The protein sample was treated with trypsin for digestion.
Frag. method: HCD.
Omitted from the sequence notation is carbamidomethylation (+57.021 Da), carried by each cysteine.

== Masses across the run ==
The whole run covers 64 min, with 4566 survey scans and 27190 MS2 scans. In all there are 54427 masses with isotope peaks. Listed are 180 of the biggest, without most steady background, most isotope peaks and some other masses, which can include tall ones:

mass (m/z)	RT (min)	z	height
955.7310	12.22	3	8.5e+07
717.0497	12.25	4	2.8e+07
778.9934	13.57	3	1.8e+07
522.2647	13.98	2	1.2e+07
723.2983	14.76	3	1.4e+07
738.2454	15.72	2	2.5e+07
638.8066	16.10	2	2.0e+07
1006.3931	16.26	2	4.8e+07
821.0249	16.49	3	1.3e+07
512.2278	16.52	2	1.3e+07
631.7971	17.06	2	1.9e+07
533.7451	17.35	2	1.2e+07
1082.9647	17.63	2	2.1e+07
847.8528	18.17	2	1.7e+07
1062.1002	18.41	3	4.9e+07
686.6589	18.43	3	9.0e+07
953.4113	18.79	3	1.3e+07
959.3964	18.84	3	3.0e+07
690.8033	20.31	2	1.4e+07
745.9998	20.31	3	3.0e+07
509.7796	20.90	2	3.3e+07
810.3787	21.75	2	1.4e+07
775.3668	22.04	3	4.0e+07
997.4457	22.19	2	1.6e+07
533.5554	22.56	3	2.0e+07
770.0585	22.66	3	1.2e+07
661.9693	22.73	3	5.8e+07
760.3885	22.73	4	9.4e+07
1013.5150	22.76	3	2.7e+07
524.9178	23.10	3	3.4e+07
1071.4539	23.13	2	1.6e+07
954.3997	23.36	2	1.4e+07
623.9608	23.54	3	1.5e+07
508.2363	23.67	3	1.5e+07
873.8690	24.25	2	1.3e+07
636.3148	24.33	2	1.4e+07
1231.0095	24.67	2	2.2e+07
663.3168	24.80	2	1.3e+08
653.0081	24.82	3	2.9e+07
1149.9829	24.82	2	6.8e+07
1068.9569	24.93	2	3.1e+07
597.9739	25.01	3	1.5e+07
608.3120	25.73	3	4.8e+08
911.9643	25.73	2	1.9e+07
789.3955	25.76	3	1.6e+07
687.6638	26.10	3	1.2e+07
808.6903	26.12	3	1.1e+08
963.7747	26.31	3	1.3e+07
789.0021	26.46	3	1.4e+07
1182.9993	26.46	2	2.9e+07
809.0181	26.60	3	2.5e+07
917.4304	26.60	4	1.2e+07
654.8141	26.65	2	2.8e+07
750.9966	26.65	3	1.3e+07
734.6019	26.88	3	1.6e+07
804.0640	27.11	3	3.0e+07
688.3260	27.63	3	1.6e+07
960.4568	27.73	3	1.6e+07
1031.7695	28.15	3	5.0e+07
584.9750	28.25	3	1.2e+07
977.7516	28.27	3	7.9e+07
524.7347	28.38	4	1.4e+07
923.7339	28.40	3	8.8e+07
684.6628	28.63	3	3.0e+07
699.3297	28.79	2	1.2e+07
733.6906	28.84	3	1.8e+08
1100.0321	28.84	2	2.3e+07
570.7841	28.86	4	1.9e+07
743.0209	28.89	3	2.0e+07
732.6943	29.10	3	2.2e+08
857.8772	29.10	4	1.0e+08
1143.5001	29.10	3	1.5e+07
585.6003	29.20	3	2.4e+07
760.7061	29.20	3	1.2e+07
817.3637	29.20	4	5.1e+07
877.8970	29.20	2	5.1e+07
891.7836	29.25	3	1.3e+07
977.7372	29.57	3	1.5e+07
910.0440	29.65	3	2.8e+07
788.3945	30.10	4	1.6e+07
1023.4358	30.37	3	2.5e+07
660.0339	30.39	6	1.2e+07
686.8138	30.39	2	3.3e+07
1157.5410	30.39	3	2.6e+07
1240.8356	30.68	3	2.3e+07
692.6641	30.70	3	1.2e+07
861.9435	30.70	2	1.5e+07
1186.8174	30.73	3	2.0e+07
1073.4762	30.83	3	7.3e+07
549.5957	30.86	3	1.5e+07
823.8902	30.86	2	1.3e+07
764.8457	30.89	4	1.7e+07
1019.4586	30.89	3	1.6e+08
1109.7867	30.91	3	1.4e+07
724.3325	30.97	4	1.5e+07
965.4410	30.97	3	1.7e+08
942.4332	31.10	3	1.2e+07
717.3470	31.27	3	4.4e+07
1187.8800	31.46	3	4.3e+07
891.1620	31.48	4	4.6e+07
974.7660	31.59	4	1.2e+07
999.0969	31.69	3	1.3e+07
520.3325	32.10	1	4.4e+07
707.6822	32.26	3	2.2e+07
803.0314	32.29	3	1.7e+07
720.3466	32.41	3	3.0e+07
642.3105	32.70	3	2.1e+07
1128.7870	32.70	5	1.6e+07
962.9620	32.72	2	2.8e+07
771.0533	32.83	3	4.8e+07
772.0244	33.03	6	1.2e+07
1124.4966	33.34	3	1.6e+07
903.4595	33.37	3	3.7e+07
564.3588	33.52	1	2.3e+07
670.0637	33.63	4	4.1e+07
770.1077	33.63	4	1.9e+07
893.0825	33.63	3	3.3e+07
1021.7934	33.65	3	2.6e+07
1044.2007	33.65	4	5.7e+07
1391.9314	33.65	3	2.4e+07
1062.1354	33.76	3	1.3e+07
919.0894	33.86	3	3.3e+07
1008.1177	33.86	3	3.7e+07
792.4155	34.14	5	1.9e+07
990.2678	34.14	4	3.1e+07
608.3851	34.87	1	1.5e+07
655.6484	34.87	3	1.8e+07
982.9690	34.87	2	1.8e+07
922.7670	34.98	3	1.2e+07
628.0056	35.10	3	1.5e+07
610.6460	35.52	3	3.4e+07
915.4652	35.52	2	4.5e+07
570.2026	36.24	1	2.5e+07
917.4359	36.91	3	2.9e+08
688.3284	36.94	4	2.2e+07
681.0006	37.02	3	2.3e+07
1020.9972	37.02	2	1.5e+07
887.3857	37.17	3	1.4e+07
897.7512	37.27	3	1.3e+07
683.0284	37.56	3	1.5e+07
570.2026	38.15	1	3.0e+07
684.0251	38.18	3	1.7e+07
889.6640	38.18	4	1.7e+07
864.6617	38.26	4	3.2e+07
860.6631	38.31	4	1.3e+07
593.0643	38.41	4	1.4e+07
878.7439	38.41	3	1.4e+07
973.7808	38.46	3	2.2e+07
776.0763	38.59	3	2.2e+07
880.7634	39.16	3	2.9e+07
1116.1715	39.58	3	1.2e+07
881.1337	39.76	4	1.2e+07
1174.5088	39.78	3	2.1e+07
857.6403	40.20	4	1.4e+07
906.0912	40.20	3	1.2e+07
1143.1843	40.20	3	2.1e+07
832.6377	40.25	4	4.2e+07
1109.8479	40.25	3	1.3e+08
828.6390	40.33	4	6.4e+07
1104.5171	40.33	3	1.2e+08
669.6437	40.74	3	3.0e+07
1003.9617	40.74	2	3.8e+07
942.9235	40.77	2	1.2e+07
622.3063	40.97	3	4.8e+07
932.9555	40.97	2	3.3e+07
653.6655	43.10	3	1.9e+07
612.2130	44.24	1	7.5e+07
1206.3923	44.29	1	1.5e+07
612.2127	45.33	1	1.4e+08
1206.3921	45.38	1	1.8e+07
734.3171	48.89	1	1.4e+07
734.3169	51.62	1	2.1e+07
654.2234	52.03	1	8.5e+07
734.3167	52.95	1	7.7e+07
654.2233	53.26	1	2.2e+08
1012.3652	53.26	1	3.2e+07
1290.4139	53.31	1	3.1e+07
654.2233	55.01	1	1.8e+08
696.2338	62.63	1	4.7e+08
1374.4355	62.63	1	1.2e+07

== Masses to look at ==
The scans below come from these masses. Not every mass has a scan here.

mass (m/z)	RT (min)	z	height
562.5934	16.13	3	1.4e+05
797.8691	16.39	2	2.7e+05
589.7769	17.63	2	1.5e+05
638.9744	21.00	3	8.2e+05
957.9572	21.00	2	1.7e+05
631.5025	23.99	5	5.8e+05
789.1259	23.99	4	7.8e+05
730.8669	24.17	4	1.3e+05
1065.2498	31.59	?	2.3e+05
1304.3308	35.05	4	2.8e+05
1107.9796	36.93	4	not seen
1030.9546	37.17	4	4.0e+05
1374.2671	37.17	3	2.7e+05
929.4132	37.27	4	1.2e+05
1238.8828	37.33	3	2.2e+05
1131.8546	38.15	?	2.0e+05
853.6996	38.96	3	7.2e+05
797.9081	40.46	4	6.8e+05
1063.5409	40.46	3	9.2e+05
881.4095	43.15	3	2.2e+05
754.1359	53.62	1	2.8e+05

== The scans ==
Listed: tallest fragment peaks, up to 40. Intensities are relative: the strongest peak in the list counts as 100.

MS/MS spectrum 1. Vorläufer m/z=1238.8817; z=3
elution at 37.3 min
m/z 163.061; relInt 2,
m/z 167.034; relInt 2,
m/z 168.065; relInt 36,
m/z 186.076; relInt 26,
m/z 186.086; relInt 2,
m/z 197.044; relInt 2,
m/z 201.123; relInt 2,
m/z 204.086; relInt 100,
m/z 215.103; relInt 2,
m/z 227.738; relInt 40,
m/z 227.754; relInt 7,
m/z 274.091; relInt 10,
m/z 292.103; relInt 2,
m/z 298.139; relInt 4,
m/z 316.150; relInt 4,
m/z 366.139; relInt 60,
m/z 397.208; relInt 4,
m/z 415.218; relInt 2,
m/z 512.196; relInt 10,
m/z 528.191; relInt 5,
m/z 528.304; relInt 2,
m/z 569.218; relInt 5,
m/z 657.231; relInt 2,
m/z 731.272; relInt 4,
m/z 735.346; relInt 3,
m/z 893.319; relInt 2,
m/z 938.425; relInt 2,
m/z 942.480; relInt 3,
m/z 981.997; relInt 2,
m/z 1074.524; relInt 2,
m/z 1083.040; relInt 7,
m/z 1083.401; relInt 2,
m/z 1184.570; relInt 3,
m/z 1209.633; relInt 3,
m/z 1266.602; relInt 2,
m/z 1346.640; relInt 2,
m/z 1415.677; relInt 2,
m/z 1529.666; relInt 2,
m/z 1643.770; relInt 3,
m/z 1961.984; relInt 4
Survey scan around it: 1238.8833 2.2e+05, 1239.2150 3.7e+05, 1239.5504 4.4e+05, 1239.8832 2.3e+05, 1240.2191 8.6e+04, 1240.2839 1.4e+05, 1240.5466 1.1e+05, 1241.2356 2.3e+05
Best hit: DVTVIEGEVATISCQVNK carrying about 1753 Da of N-glycan of unsettled composition
P(correct): 0.90
Annotation:
* 204.086 = HexNAc oxonium
* 366.139 = HexHexNAc oxonium
* 168.065 = HexNAc-2H2O oxonium
* 186.076 = HexNAc-H2O oxonium
* 512.196 = HexHexNAcFuc oxonium
* 1083.040 = Y1 2+
* 528.191 = Hex2HexNAc oxonium
* 397.208 = b4-H2O
* 316.150 = b3
* 298.139 = b3-H2O
* 1961.984 = Y0
* 1184.570 = Y2 2+
* 1209.633 = b12-H2O
* 735.346 = y6
* 942.480 = b9
* 415.218 = b4
* 201.123 = VT internal
* 1346.640 = Y4 2+
* 215.103 = b2
* 528.304 = b5

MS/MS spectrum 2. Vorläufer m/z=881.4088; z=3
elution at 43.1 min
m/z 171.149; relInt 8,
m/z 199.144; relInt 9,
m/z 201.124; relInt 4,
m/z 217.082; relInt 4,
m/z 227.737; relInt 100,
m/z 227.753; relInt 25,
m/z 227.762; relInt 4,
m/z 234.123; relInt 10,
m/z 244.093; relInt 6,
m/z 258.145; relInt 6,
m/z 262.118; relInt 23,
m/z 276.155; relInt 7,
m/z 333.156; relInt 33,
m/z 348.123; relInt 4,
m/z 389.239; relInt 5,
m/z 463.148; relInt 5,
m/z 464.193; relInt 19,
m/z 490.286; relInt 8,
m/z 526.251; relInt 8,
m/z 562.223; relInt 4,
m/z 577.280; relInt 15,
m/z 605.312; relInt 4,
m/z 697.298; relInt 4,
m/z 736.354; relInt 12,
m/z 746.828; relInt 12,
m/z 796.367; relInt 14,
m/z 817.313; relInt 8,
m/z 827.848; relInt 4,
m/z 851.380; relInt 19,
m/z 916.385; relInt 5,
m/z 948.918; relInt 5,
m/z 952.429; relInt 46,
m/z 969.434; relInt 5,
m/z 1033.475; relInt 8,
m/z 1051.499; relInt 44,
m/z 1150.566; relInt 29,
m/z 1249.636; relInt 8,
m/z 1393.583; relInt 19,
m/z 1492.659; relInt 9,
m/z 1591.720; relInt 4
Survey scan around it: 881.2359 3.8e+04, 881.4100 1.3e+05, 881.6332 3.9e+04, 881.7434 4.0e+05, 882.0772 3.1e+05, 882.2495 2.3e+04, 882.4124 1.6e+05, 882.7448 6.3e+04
Best hit: NFAMIGLGCGEGGEVVVTDMDTIEK
P(correct): 0.99
Annotation:
* 952.429 = y8
* 1051.499 = y9
* 333.156 = b3
* 1150.566 = y10
* 262.118 = b2
* 1393.583 = b14
* 464.193 = b4
* 851.380 = y7
* 577.280 = b5
* 736.354 = y6
* 234.123 = a2
* 199.144 = VV internal
* 1492.659 = b15
* 171.149 = VV-CO internal
* 490.286 = y4
* 526.251 = y9 2+
* 1033.475 = y20 2+
* 1249.636 = y11
* 276.155 = y2
* 244.093 = GEG internal
* 258.145 = y2-H2O
* 389.239 = y3
* 463.148 = TDMD internal
* 605.312 = y5
* 1591.720 = b16
* 201.124 = VT internal
* 348.123 = TDM internal
* 217.082 = TD internal

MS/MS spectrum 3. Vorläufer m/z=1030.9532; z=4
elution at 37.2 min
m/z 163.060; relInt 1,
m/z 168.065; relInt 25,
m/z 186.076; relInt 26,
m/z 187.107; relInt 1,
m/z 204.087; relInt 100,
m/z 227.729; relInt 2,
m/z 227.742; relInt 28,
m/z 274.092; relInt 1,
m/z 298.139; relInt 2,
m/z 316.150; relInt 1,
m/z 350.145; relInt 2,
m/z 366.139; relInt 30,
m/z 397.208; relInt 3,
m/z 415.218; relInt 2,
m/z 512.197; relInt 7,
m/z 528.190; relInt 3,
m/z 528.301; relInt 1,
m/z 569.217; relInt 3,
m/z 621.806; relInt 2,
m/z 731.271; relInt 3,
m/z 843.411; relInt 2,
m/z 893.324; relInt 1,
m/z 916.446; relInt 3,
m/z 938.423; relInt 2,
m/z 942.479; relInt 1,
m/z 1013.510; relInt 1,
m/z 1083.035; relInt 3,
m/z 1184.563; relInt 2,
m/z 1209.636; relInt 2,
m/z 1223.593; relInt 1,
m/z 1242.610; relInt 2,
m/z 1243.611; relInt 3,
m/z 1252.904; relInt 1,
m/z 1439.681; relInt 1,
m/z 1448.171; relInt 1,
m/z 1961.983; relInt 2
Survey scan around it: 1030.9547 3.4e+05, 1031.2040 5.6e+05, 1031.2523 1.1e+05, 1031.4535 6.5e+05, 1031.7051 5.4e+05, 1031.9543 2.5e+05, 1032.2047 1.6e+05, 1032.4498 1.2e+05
Best hit: DVTVIEGEVATISCQVNK with an N-glycan of about 2159 Da, composition not settled
P(correct): 0.90
Annotation:
* 204.087 = HexNAc oxonium
* 366.139 = HexHexNAc oxonium
* 186.076 = HexNAc-H2O oxonium
* 168.065 = HexNAc-2H2O oxonium
* 512.197 = HexHexNAcFuc oxonium
* 1083.035 = Y1 2+
* 528.190 = Hex2HexNAc oxonium
* 397.208 = b4-H2O
* 843.411 = b8
* 1961.983 = Y0
* 298.139 = b3-H2O
* 1209.636 = b12-H2O
* 415.218 = b4
* 1184.563 = Y2 2+
* 187.107 = a2
* 942.479 = b9
* 528.301 = b5
* 1013.510 = b10
* 316.150 = b3

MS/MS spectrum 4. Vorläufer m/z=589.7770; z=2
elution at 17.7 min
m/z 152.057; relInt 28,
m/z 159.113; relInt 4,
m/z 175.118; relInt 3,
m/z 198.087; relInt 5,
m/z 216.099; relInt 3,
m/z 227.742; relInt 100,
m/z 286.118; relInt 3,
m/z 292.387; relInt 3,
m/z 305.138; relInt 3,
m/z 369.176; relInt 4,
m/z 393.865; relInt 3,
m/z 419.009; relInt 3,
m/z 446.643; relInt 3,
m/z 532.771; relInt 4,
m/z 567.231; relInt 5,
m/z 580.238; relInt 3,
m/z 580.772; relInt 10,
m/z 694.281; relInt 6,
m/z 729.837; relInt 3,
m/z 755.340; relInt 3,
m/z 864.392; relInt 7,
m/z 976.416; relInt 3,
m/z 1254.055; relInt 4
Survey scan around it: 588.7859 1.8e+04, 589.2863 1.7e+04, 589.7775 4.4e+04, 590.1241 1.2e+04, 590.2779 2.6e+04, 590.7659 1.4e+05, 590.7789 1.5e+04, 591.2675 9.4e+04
Best hit: QSVAVNESCGK
P(correct): 0.90
Annotation:
* 580.772 = precursor-H2O 2+
* 864.392 = y8
* 694.281 = y6
* 198.087 = b2-H2O
* 369.176 = b4-NH3
* 580.238 = y5
* 216.099 = b2

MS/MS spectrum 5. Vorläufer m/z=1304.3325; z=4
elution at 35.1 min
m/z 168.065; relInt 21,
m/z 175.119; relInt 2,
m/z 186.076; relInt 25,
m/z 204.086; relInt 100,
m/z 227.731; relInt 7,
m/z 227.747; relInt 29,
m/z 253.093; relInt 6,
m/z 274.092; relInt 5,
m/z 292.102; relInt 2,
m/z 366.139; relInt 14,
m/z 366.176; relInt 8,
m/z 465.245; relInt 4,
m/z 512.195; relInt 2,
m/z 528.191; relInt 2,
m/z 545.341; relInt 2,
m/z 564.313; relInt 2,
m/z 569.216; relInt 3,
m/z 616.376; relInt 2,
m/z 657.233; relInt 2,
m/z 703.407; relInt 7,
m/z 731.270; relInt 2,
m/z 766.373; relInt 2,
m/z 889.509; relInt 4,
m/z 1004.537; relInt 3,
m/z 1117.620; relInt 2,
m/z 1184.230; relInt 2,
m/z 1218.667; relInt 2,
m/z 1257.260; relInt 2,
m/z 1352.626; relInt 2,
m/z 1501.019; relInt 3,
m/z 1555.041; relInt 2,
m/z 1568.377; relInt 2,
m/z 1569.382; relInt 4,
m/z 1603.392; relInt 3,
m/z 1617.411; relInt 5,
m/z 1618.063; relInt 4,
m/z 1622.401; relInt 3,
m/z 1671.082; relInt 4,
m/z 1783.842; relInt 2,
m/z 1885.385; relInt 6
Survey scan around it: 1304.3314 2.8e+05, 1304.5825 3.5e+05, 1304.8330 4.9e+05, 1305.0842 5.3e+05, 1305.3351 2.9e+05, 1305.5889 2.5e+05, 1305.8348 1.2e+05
Best hit: DHLVVSDVKDEDGGTYTCAANTTLDSVSASAVLR with an N-glycan of about 1648 Da, composition not settled
P(correct): 0.90
Annotation:
* 204.086 = HexNAc oxonium
* 186.076 = HexNAc-H2O oxonium
* 168.065 = HexNAc-2H2O oxonium
* 366.139 = HexHexNAc oxonium
* 366.176 = b3
* 703.407 = y7
* 253.093 = b2
* 1885.385 = Y1 2+
* 465.245 = b4
* 889.509 = y9
* 1004.537 = y10
* 1257.260 = Y1 3+
* 528.191 = Hex2HexNAc oxonium
* 1117.620 = y11
* 175.119 = y1
* 1352.626 = b12
* 766.373 = b7
* 1783.842 = Y0 2+
* 512.195 = HexHexNAcFuc oxonium
* 616.376 = y6
* 1218.667 = y12
* 545.341 = y5
* 564.313 = b5

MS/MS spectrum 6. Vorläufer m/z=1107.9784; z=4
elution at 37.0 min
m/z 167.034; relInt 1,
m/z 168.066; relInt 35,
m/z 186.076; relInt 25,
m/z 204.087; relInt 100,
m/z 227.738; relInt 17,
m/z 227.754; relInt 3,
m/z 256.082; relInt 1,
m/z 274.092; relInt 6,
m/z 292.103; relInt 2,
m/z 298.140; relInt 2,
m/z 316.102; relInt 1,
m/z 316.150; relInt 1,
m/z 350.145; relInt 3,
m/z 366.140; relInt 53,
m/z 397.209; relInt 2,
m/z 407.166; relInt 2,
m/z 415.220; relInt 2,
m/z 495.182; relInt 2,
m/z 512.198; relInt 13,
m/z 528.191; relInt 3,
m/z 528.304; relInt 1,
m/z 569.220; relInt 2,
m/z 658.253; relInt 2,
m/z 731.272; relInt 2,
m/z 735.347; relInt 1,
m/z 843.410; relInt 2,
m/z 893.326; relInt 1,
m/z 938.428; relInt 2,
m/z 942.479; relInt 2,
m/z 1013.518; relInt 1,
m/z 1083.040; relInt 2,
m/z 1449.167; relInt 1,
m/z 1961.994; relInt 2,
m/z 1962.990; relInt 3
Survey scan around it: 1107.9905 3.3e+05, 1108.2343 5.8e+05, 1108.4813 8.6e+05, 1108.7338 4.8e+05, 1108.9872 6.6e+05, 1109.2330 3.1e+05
Best hit: DVTVIEGEVATISCQVN[Glycan:HexNAc6Hex5Fuc1NeuAc1]K isolated at M+1
P(correct): 0.90
Annotation:
* 204.087 = HexNAc oxonium
* 366.140 = HexHexNAc oxonium
* 168.066 = HexNAc-2H2O oxonium
* 186.076 = HexNAc-H2O oxonium
* 512.198 = HexHexNAcFuc oxonium
* 274.092 = NeuAc-H2O oxonium
* 1962.990 = Y0 isotope
* 528.191 = Hex2HexNAc oxonium
* 397.209 = b4-H2O
* 942.479 = b9
* 292.103 = NeuAc oxonium
* 1083.040 = Y1 2+
* 843.410 = b8
* 298.140 = b3-H2O
* 1961.994 = Y0
* 415.220 = b4
* 528.304 = b5
* 316.150 = b3
* 1013.518 = b10
* 735.347 = y6

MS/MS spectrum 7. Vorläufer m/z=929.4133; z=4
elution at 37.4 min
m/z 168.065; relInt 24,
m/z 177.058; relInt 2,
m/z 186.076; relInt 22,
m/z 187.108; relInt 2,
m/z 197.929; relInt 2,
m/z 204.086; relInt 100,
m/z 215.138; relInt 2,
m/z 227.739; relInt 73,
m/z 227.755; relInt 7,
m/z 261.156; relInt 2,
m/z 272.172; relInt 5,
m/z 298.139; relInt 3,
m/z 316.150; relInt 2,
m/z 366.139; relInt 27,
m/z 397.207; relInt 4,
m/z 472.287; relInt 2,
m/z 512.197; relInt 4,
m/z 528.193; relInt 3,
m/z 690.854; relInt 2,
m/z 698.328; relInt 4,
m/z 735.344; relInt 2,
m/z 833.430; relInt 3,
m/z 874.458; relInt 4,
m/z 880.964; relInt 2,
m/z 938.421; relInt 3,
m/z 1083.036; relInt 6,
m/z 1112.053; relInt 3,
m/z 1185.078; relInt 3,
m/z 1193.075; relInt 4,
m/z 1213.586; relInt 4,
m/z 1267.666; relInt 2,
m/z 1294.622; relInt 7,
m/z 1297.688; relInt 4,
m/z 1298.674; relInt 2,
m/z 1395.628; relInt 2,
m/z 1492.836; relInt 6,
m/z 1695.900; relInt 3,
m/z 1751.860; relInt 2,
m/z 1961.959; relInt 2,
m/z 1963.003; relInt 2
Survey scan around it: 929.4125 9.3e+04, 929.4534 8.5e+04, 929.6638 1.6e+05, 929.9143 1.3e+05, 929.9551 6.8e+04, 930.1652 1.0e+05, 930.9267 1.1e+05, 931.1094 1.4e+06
Best hit: DVTVIEGEVATISCQVNK with an N-glycan of about 1753 Da, composition not settled
P(correct): 0.90
Annotation:
* 204.086 = HexNAc oxonium
* 366.139 = HexHexNAc oxonium
* 168.065 = HexNAc-2H2O oxonium
* 186.076 = HexNAc-H2O oxonium
* 1083.036 = Y1 2+
* 512.197 = HexHexNAcFuc oxonium
* 874.458 = y16 2+
* 397.207 = b4-H2O
* 298.139 = b3-H2O
* 528.193 = Hex2HexNAc oxonium
* 316.150 = b3
* 735.344 = y6
* 187.108 = a2
* 1961.959 = Y0
* 261.156 = y2
* 215.138 = TI internal

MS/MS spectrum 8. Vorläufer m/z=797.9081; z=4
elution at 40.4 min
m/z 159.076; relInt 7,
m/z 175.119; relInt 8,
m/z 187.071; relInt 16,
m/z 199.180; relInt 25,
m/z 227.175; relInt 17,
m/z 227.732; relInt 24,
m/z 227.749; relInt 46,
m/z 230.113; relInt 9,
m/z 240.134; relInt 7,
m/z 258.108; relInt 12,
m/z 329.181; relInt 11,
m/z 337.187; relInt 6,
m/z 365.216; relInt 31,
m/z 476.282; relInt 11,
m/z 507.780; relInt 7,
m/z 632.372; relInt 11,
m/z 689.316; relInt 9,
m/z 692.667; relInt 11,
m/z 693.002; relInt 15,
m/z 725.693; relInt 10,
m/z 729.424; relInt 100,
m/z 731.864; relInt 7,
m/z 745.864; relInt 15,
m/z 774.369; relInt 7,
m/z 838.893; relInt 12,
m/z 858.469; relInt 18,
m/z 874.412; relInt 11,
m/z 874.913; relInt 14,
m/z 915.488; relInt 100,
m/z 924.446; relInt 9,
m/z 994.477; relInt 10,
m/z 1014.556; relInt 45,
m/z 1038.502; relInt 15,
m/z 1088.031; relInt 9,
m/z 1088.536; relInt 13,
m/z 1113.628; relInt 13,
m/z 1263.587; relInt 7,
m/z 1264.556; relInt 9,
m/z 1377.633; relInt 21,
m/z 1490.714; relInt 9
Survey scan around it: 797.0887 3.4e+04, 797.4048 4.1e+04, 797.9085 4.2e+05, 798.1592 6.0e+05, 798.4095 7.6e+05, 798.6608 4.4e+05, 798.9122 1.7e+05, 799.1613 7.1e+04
Best hit: ILTVEDHYYEGGIGEAVSAAVVGEPGVTVTR
P(correct): 0.99
Annotation:
* 729.424 = y7
* 915.488 = y9
* 1014.556 = y10
* 365.216 = y7 2+
* 199.180 = a2
* 1377.633 = b12
* 858.469 = y8
* 227.175 = b2
* 187.071 = EG internal
* 745.864 = b13 2+
* 1038.502 = b20 2+
* 874.913 = b16 2+ isotope
* 1088.536 = b21 2+ isotope
* 1113.628 = y11
* 838.893 = b15 2+
* 258.108 = GEA internal
* 874.412 = b16 2+
* 632.372 = y6
* 476.282 = y4
* 329.181 = AVSA internal
* 689.316 = b12 2+
* 230.113 = SAA internal
* 1088.031 = b21 2+
* 1490.714 = b13
* 175.119 = y1
* 1263.587 = b10
* 159.076 = SA internal
* 507.780 = y10 2+
* 774.369 = b14 2+

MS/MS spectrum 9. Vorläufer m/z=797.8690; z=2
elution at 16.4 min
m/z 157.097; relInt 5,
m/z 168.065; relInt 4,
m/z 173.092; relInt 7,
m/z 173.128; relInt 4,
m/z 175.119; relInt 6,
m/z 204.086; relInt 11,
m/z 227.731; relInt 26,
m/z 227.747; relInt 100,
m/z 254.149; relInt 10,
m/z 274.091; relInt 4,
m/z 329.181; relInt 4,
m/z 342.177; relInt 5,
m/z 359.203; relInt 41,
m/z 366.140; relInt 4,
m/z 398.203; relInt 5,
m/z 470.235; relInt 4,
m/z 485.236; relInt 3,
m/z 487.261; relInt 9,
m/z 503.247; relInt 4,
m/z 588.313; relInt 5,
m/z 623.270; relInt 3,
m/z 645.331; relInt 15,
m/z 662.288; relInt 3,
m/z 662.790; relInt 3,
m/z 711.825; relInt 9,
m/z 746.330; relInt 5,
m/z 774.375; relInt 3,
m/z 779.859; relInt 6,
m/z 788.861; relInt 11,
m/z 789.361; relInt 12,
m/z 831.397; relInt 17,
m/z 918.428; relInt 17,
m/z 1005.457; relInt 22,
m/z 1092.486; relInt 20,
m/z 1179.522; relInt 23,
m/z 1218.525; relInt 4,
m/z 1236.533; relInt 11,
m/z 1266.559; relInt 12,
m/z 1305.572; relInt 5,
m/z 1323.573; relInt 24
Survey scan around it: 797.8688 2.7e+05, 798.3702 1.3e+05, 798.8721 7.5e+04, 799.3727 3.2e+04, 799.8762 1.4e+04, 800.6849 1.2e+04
Best hit: ATVGSSSSSGEGTQPSR
P(correct): 0.99
Annotation:
* 359.203 = y3
* 1323.573 = y14
* 1179.522 = y12
* 1005.457 = y10
* 1092.486 = y11
* 918.428 = y9
* 831.397 = y8
* 645.331 = y6
* 789.361 = precursor-NH3 2+
* 1266.559 = y13
* 1236.533 = b14
* 788.861 = precursor-H2O 2+
* 254.149 = b3-H2O
* 711.825 = y15 2+
* 487.261 = y4
* 173.092 = b2
* 175.119 = y1
* 342.177 = y3-NH3
* 398.203 = b5-H2O
* 746.330 = b9-H2O
* 157.097 = VG internal
* 588.313 = y5
* 1305.572 = y14-H2O
* 329.181 = b4
* 470.235 = y4-NH3
* 503.247 = b6
* 1218.525 = b14-H2O
* 485.236 = b6-H2O
* 774.375 = y7
* 662.790 = y14 2+ isotope
* 662.288 = y14 2+

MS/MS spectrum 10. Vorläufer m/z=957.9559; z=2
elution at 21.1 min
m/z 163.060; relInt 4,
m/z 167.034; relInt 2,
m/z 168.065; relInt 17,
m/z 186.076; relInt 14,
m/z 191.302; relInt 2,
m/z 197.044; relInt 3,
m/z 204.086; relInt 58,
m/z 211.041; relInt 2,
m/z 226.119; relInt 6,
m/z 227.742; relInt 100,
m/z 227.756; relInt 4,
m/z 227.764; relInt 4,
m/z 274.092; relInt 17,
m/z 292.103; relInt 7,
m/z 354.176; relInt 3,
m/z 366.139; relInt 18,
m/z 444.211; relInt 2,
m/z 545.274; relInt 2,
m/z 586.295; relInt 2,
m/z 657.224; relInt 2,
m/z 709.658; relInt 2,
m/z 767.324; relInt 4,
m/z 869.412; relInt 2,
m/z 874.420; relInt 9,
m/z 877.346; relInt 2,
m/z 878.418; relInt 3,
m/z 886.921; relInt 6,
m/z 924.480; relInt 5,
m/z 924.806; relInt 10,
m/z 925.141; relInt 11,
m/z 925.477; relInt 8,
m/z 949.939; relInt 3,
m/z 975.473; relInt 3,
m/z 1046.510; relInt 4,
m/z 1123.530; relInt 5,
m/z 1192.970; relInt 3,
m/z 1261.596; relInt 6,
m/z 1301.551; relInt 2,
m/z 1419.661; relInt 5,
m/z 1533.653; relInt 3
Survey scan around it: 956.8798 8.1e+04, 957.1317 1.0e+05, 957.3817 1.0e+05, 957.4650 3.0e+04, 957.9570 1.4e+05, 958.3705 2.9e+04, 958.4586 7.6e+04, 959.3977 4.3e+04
Best hit: AAPQQSASQATPMTQGQGR
P(correct): 0.90
Annotation:
* 874.420 = y8
* 1261.596 = y12
* 886.921 = y17 2+
* 1419.661 = y14
* 1046.510 = y10
* 975.473 = y9
* 878.418 = y17-NH3 2+
* 869.412 = b9
* 545.274 = y5

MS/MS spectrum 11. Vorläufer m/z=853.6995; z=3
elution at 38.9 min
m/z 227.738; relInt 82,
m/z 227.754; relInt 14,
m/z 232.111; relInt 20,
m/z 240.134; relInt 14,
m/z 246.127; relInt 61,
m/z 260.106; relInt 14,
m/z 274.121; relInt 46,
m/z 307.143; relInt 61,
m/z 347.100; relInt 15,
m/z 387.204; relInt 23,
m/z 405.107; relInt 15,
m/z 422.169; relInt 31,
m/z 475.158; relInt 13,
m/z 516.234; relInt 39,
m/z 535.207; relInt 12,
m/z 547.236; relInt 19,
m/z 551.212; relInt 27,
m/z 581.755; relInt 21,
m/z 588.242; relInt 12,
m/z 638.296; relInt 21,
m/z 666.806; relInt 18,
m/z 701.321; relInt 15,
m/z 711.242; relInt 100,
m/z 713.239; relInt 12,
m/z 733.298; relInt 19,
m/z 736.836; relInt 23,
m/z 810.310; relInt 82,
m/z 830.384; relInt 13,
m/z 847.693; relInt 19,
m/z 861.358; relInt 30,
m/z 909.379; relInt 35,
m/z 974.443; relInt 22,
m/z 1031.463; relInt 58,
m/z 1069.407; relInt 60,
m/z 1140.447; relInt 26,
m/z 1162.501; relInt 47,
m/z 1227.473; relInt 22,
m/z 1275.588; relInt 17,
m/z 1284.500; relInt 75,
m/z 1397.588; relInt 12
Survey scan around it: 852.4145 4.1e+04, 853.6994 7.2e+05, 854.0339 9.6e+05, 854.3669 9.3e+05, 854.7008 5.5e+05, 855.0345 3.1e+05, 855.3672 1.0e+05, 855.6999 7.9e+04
Best hit: CILCGEQLGMLGSACVVCEDCK
P(correct): 0.99
Annotation:
* 711.242 = y5
* 810.310 = y6
* 1284.500 = y11
* 307.143 = y2
* 246.127 = a2
* 1069.407 = y8
* 1031.463 = b9
* 1162.501 = b10
* 274.121 = b2
* 909.379 = y7
* 422.169 = y3
* 861.358 = b7
* 551.212 = y4
* 1140.447 = y9
* 387.204 = b3
* 974.443 = b8
* 1227.473 = y10
* 232.111 = CV-CO internal
* 733.298 = b6
* 847.693 = precursor-H2O 3+
* 547.236 = b4
* 1275.588 = b11
* 405.107 = CED internal
* 347.100 = CGE internal
* 260.106 = CV internal
* 475.158 = CGEQ internal
* 535.207 = y8 2+
* 1397.588 = y12

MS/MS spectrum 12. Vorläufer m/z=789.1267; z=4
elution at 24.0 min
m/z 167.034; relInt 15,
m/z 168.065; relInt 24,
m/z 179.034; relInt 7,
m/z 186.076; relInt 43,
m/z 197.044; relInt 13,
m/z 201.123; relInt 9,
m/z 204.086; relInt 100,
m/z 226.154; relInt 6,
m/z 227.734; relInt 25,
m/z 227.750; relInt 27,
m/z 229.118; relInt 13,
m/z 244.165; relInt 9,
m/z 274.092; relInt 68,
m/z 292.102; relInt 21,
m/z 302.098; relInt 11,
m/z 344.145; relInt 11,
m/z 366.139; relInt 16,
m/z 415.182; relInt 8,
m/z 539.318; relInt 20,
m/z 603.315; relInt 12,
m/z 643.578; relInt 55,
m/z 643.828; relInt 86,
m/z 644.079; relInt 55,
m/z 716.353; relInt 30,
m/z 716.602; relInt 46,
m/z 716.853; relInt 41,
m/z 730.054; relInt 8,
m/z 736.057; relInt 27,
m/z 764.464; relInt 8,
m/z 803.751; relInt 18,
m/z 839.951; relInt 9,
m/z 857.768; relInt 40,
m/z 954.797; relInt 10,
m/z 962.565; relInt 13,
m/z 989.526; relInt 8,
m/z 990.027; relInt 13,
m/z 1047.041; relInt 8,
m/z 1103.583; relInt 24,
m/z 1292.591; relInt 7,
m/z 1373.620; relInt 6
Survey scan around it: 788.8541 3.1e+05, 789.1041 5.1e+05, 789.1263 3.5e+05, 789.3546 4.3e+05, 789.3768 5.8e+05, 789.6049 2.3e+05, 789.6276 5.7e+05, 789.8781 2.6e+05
Best hit: LDDALEDTDKKPTPKPPTPK and O-linked sugar of composition HexNAc1Hex1NeuAc2 (+947.323 Da), position not fixed by the fragments
P(correct): 0.90
Annotation:
* 204.086 = HexNAc oxonium
* 274.092 = NeuAc-H2O oxonium
* 186.076 = HexNAc-H2O oxonium
* 736.057 = Y0 3+
* 168.065 = HexNAc-2H2O oxonium
* 1103.583 = Y0 2+
* 292.102 = NeuAc oxonium
* 539.318 = y5
* 803.751 = Y1 3+
* 366.139 = HexHexNAc oxonium
* 990.027 = y18 2+ isotope
* 229.118 = b2
* 962.565 = y9
* 344.145 = b3
* 302.098 = DDA internal
* 244.165 = y2
* 201.123 = a2
* 839.951 = y15 2+
* 989.526 = y18 2+
* 764.464 = y7
* 415.182 = b4
* 1047.041 = y19 2+
* 226.154 = y2-H2O

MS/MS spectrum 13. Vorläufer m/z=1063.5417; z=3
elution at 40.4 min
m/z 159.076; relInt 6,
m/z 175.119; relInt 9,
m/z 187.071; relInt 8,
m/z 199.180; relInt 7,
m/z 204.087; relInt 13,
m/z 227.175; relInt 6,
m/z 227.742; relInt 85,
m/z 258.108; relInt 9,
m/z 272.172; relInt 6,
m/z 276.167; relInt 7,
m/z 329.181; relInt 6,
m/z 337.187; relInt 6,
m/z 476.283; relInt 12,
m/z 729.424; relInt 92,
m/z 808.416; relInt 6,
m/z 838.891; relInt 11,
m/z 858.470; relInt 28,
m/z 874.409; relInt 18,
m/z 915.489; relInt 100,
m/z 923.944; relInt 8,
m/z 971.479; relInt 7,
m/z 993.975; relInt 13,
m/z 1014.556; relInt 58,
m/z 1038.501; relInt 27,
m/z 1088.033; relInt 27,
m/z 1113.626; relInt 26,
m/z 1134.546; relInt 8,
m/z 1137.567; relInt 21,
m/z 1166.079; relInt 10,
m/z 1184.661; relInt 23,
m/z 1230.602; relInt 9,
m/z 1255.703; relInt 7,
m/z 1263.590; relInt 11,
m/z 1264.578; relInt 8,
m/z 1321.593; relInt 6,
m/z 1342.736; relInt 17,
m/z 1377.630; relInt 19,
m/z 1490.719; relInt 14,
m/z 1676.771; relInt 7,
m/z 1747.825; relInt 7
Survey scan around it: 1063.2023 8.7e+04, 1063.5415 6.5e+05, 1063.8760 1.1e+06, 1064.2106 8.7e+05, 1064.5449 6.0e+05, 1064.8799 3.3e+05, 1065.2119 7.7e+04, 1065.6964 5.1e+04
The same neutral mass as scan 8, at another charge and at about the same time. The peaks in common include scan 8's b21 2+, y1, y4, y7, y8, y9, y10 and y11.
Best hit: ILTVEDHYYEGGIGEAVSAAVVGEPGVTVTR
P(correct): 0.99
Annotation:
* 915.489 = y9
* 729.424 = y7
* 1014.556 = y10
* 858.470 = y8
* 1088.033 = b21 2+
* 1038.501 = b20 2+
* 1113.626 = y11
* 1184.661 = y12
* 1137.567 = b22 2+
* 1377.630 = b12
* 874.409 = b16 2+
* 1342.736 = y14
* 1490.719 = b13
* 993.975 = b19-H2O 2+
* 476.283 = y4
* 838.891 = b15 2+
* 1263.590 = b10
* 1166.079 = b23 2+
* 258.108 = GEA internal
* 1230.602 = b24 2+
* 175.119 = y1
* 187.071 = EG internal
* 923.944 = b17 2+
* 1134.546 = b9
* 199.180 = a2
* 971.479 = b8
* 1255.703 = y13
* 1747.825 = b16
* 1676.771 = b15
* 276.167 = y2
* 808.416 = b7
* 329.181 = AVSA internal
* 227.175 = b2
* 159.076 = SA internal

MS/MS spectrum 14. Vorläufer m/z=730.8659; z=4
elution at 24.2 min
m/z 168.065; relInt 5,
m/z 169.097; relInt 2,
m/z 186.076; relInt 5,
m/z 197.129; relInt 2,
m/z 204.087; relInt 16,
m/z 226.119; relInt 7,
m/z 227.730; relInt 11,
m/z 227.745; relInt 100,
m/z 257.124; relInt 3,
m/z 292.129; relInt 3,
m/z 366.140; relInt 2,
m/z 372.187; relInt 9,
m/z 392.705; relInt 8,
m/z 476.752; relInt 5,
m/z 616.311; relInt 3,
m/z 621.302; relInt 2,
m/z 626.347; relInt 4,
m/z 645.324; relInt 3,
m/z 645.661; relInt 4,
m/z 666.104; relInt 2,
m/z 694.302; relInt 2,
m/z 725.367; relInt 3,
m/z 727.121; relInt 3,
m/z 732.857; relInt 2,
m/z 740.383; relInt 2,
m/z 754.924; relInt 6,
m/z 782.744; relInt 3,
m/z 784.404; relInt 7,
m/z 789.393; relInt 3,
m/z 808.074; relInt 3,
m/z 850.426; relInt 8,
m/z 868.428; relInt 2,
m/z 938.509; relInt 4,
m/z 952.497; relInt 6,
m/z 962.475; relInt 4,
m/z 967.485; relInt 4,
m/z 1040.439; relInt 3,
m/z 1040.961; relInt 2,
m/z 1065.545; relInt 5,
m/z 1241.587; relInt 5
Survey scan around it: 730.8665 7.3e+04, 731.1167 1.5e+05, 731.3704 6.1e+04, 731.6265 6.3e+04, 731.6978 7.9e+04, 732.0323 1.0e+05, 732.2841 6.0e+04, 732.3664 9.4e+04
Best hit: RPTEQQQPQPHHIPTSAPVYQQPQQ
P(correct): 0.90
Annotation:
* 372.187 = y3
* 850.426 = b22 3+
* 1065.545 = b19 2+
* 967.485 = b17 2+
* 645.661 = b17 3+ isotope
* 789.393 = b13 2+
* 257.124 = y2-H2O
* 645.324 = b17 3+
* 868.428 = b7
* 732.857 = b12 2+

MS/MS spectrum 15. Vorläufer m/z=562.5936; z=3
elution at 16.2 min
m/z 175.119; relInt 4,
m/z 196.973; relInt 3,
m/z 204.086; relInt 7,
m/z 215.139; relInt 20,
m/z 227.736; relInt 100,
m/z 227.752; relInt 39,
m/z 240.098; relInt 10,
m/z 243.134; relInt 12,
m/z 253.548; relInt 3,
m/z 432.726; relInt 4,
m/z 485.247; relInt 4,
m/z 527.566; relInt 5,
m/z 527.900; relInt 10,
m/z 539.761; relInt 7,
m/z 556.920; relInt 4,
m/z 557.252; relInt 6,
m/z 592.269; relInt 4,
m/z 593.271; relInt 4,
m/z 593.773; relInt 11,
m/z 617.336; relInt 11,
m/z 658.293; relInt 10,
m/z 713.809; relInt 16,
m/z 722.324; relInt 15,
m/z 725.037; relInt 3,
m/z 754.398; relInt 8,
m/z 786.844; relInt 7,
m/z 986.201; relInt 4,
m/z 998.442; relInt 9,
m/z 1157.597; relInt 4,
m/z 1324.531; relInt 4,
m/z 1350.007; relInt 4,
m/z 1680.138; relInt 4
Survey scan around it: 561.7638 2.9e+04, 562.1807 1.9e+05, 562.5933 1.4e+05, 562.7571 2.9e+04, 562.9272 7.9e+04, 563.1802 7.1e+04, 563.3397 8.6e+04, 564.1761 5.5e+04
Best hit: LEQECGSQHSVQQR
P(correct): 0.99
Annotation:
* 215.139 = a2
* 713.809 = y12-NH3 2+
* 722.324 = y12 2+
* 243.134 = b2
* 593.773 = y10 2+
* 617.336 = y5
* 658.293 = y11 2+
* 754.398 = y6
* 786.844 = y13 2+
* 557.252 = precursor-NH3 3+ isotope
* 485.247 = y8 2+
* 175.119 = y1
* 556.920 = precursor-NH3 3+
* 432.726 = y7-H2O 2+

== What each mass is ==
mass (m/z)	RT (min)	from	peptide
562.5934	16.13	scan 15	LEQECGSQHSVQQR
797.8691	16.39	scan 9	ATVGSSSSSGEGTQPSR
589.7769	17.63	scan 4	QSVAVNESCGK
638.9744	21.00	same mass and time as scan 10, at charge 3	AAPQQSASQATPMTQGQGR
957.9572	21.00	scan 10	AAPQQSASQATPMTQGQGR
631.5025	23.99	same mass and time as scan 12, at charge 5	LDDALEDTDKKPTPKPPTPK and O-linked sugar of composition HexNAc1Hex1NeuAc2 (+947.323 Da), position not fixed by the fragments
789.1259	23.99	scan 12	LDDALEDTDKKPTPKPPTPK with O-linked sugar of composition HexNAc1Hex1NeuAc2 (+947.323 Da); the site is not settled
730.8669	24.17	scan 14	RPTEQQQPQPHHIPTSAPVYQQPQQ
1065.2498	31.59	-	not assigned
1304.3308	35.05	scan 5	DHLVVSDVKDEDGGTYTCAANTTLDSVSASAVLR with an N-glycan of about 1648 Da, composition not settled
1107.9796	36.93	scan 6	DVTVIEGEVATISCQVN[Glycan:HexNAc6Hex5Fuc1NeuAc1]K isolated at M+1
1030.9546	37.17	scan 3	DVTVIEGEVATISCQVNK with an N-glycan of about 2159 Da, composition not settled
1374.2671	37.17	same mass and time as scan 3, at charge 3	DVTVIEGEVATISCQVNK, glycosylated (about 2159 Da of glycan, composition uncertain)
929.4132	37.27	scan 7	DVTVIEGEVATISCQVNK with an N-glycan of about 1753 Da, composition not settled
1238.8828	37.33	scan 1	DVTVIEGEVATISCQVNK with an N-glycan of about 1753 Da, composition not settled
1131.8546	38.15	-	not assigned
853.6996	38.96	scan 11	CILCGEQLGMLGSACVVCEDCK
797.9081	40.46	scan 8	ILTVEDHYYEGGIGEAVSAAVVGEPGVTVTR
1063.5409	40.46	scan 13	ILTVEDHYYEGGIGEAVSAAVVGEPGVTVTR
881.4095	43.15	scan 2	NFAMIGLGCGEGGEVVVTDMDTIEK
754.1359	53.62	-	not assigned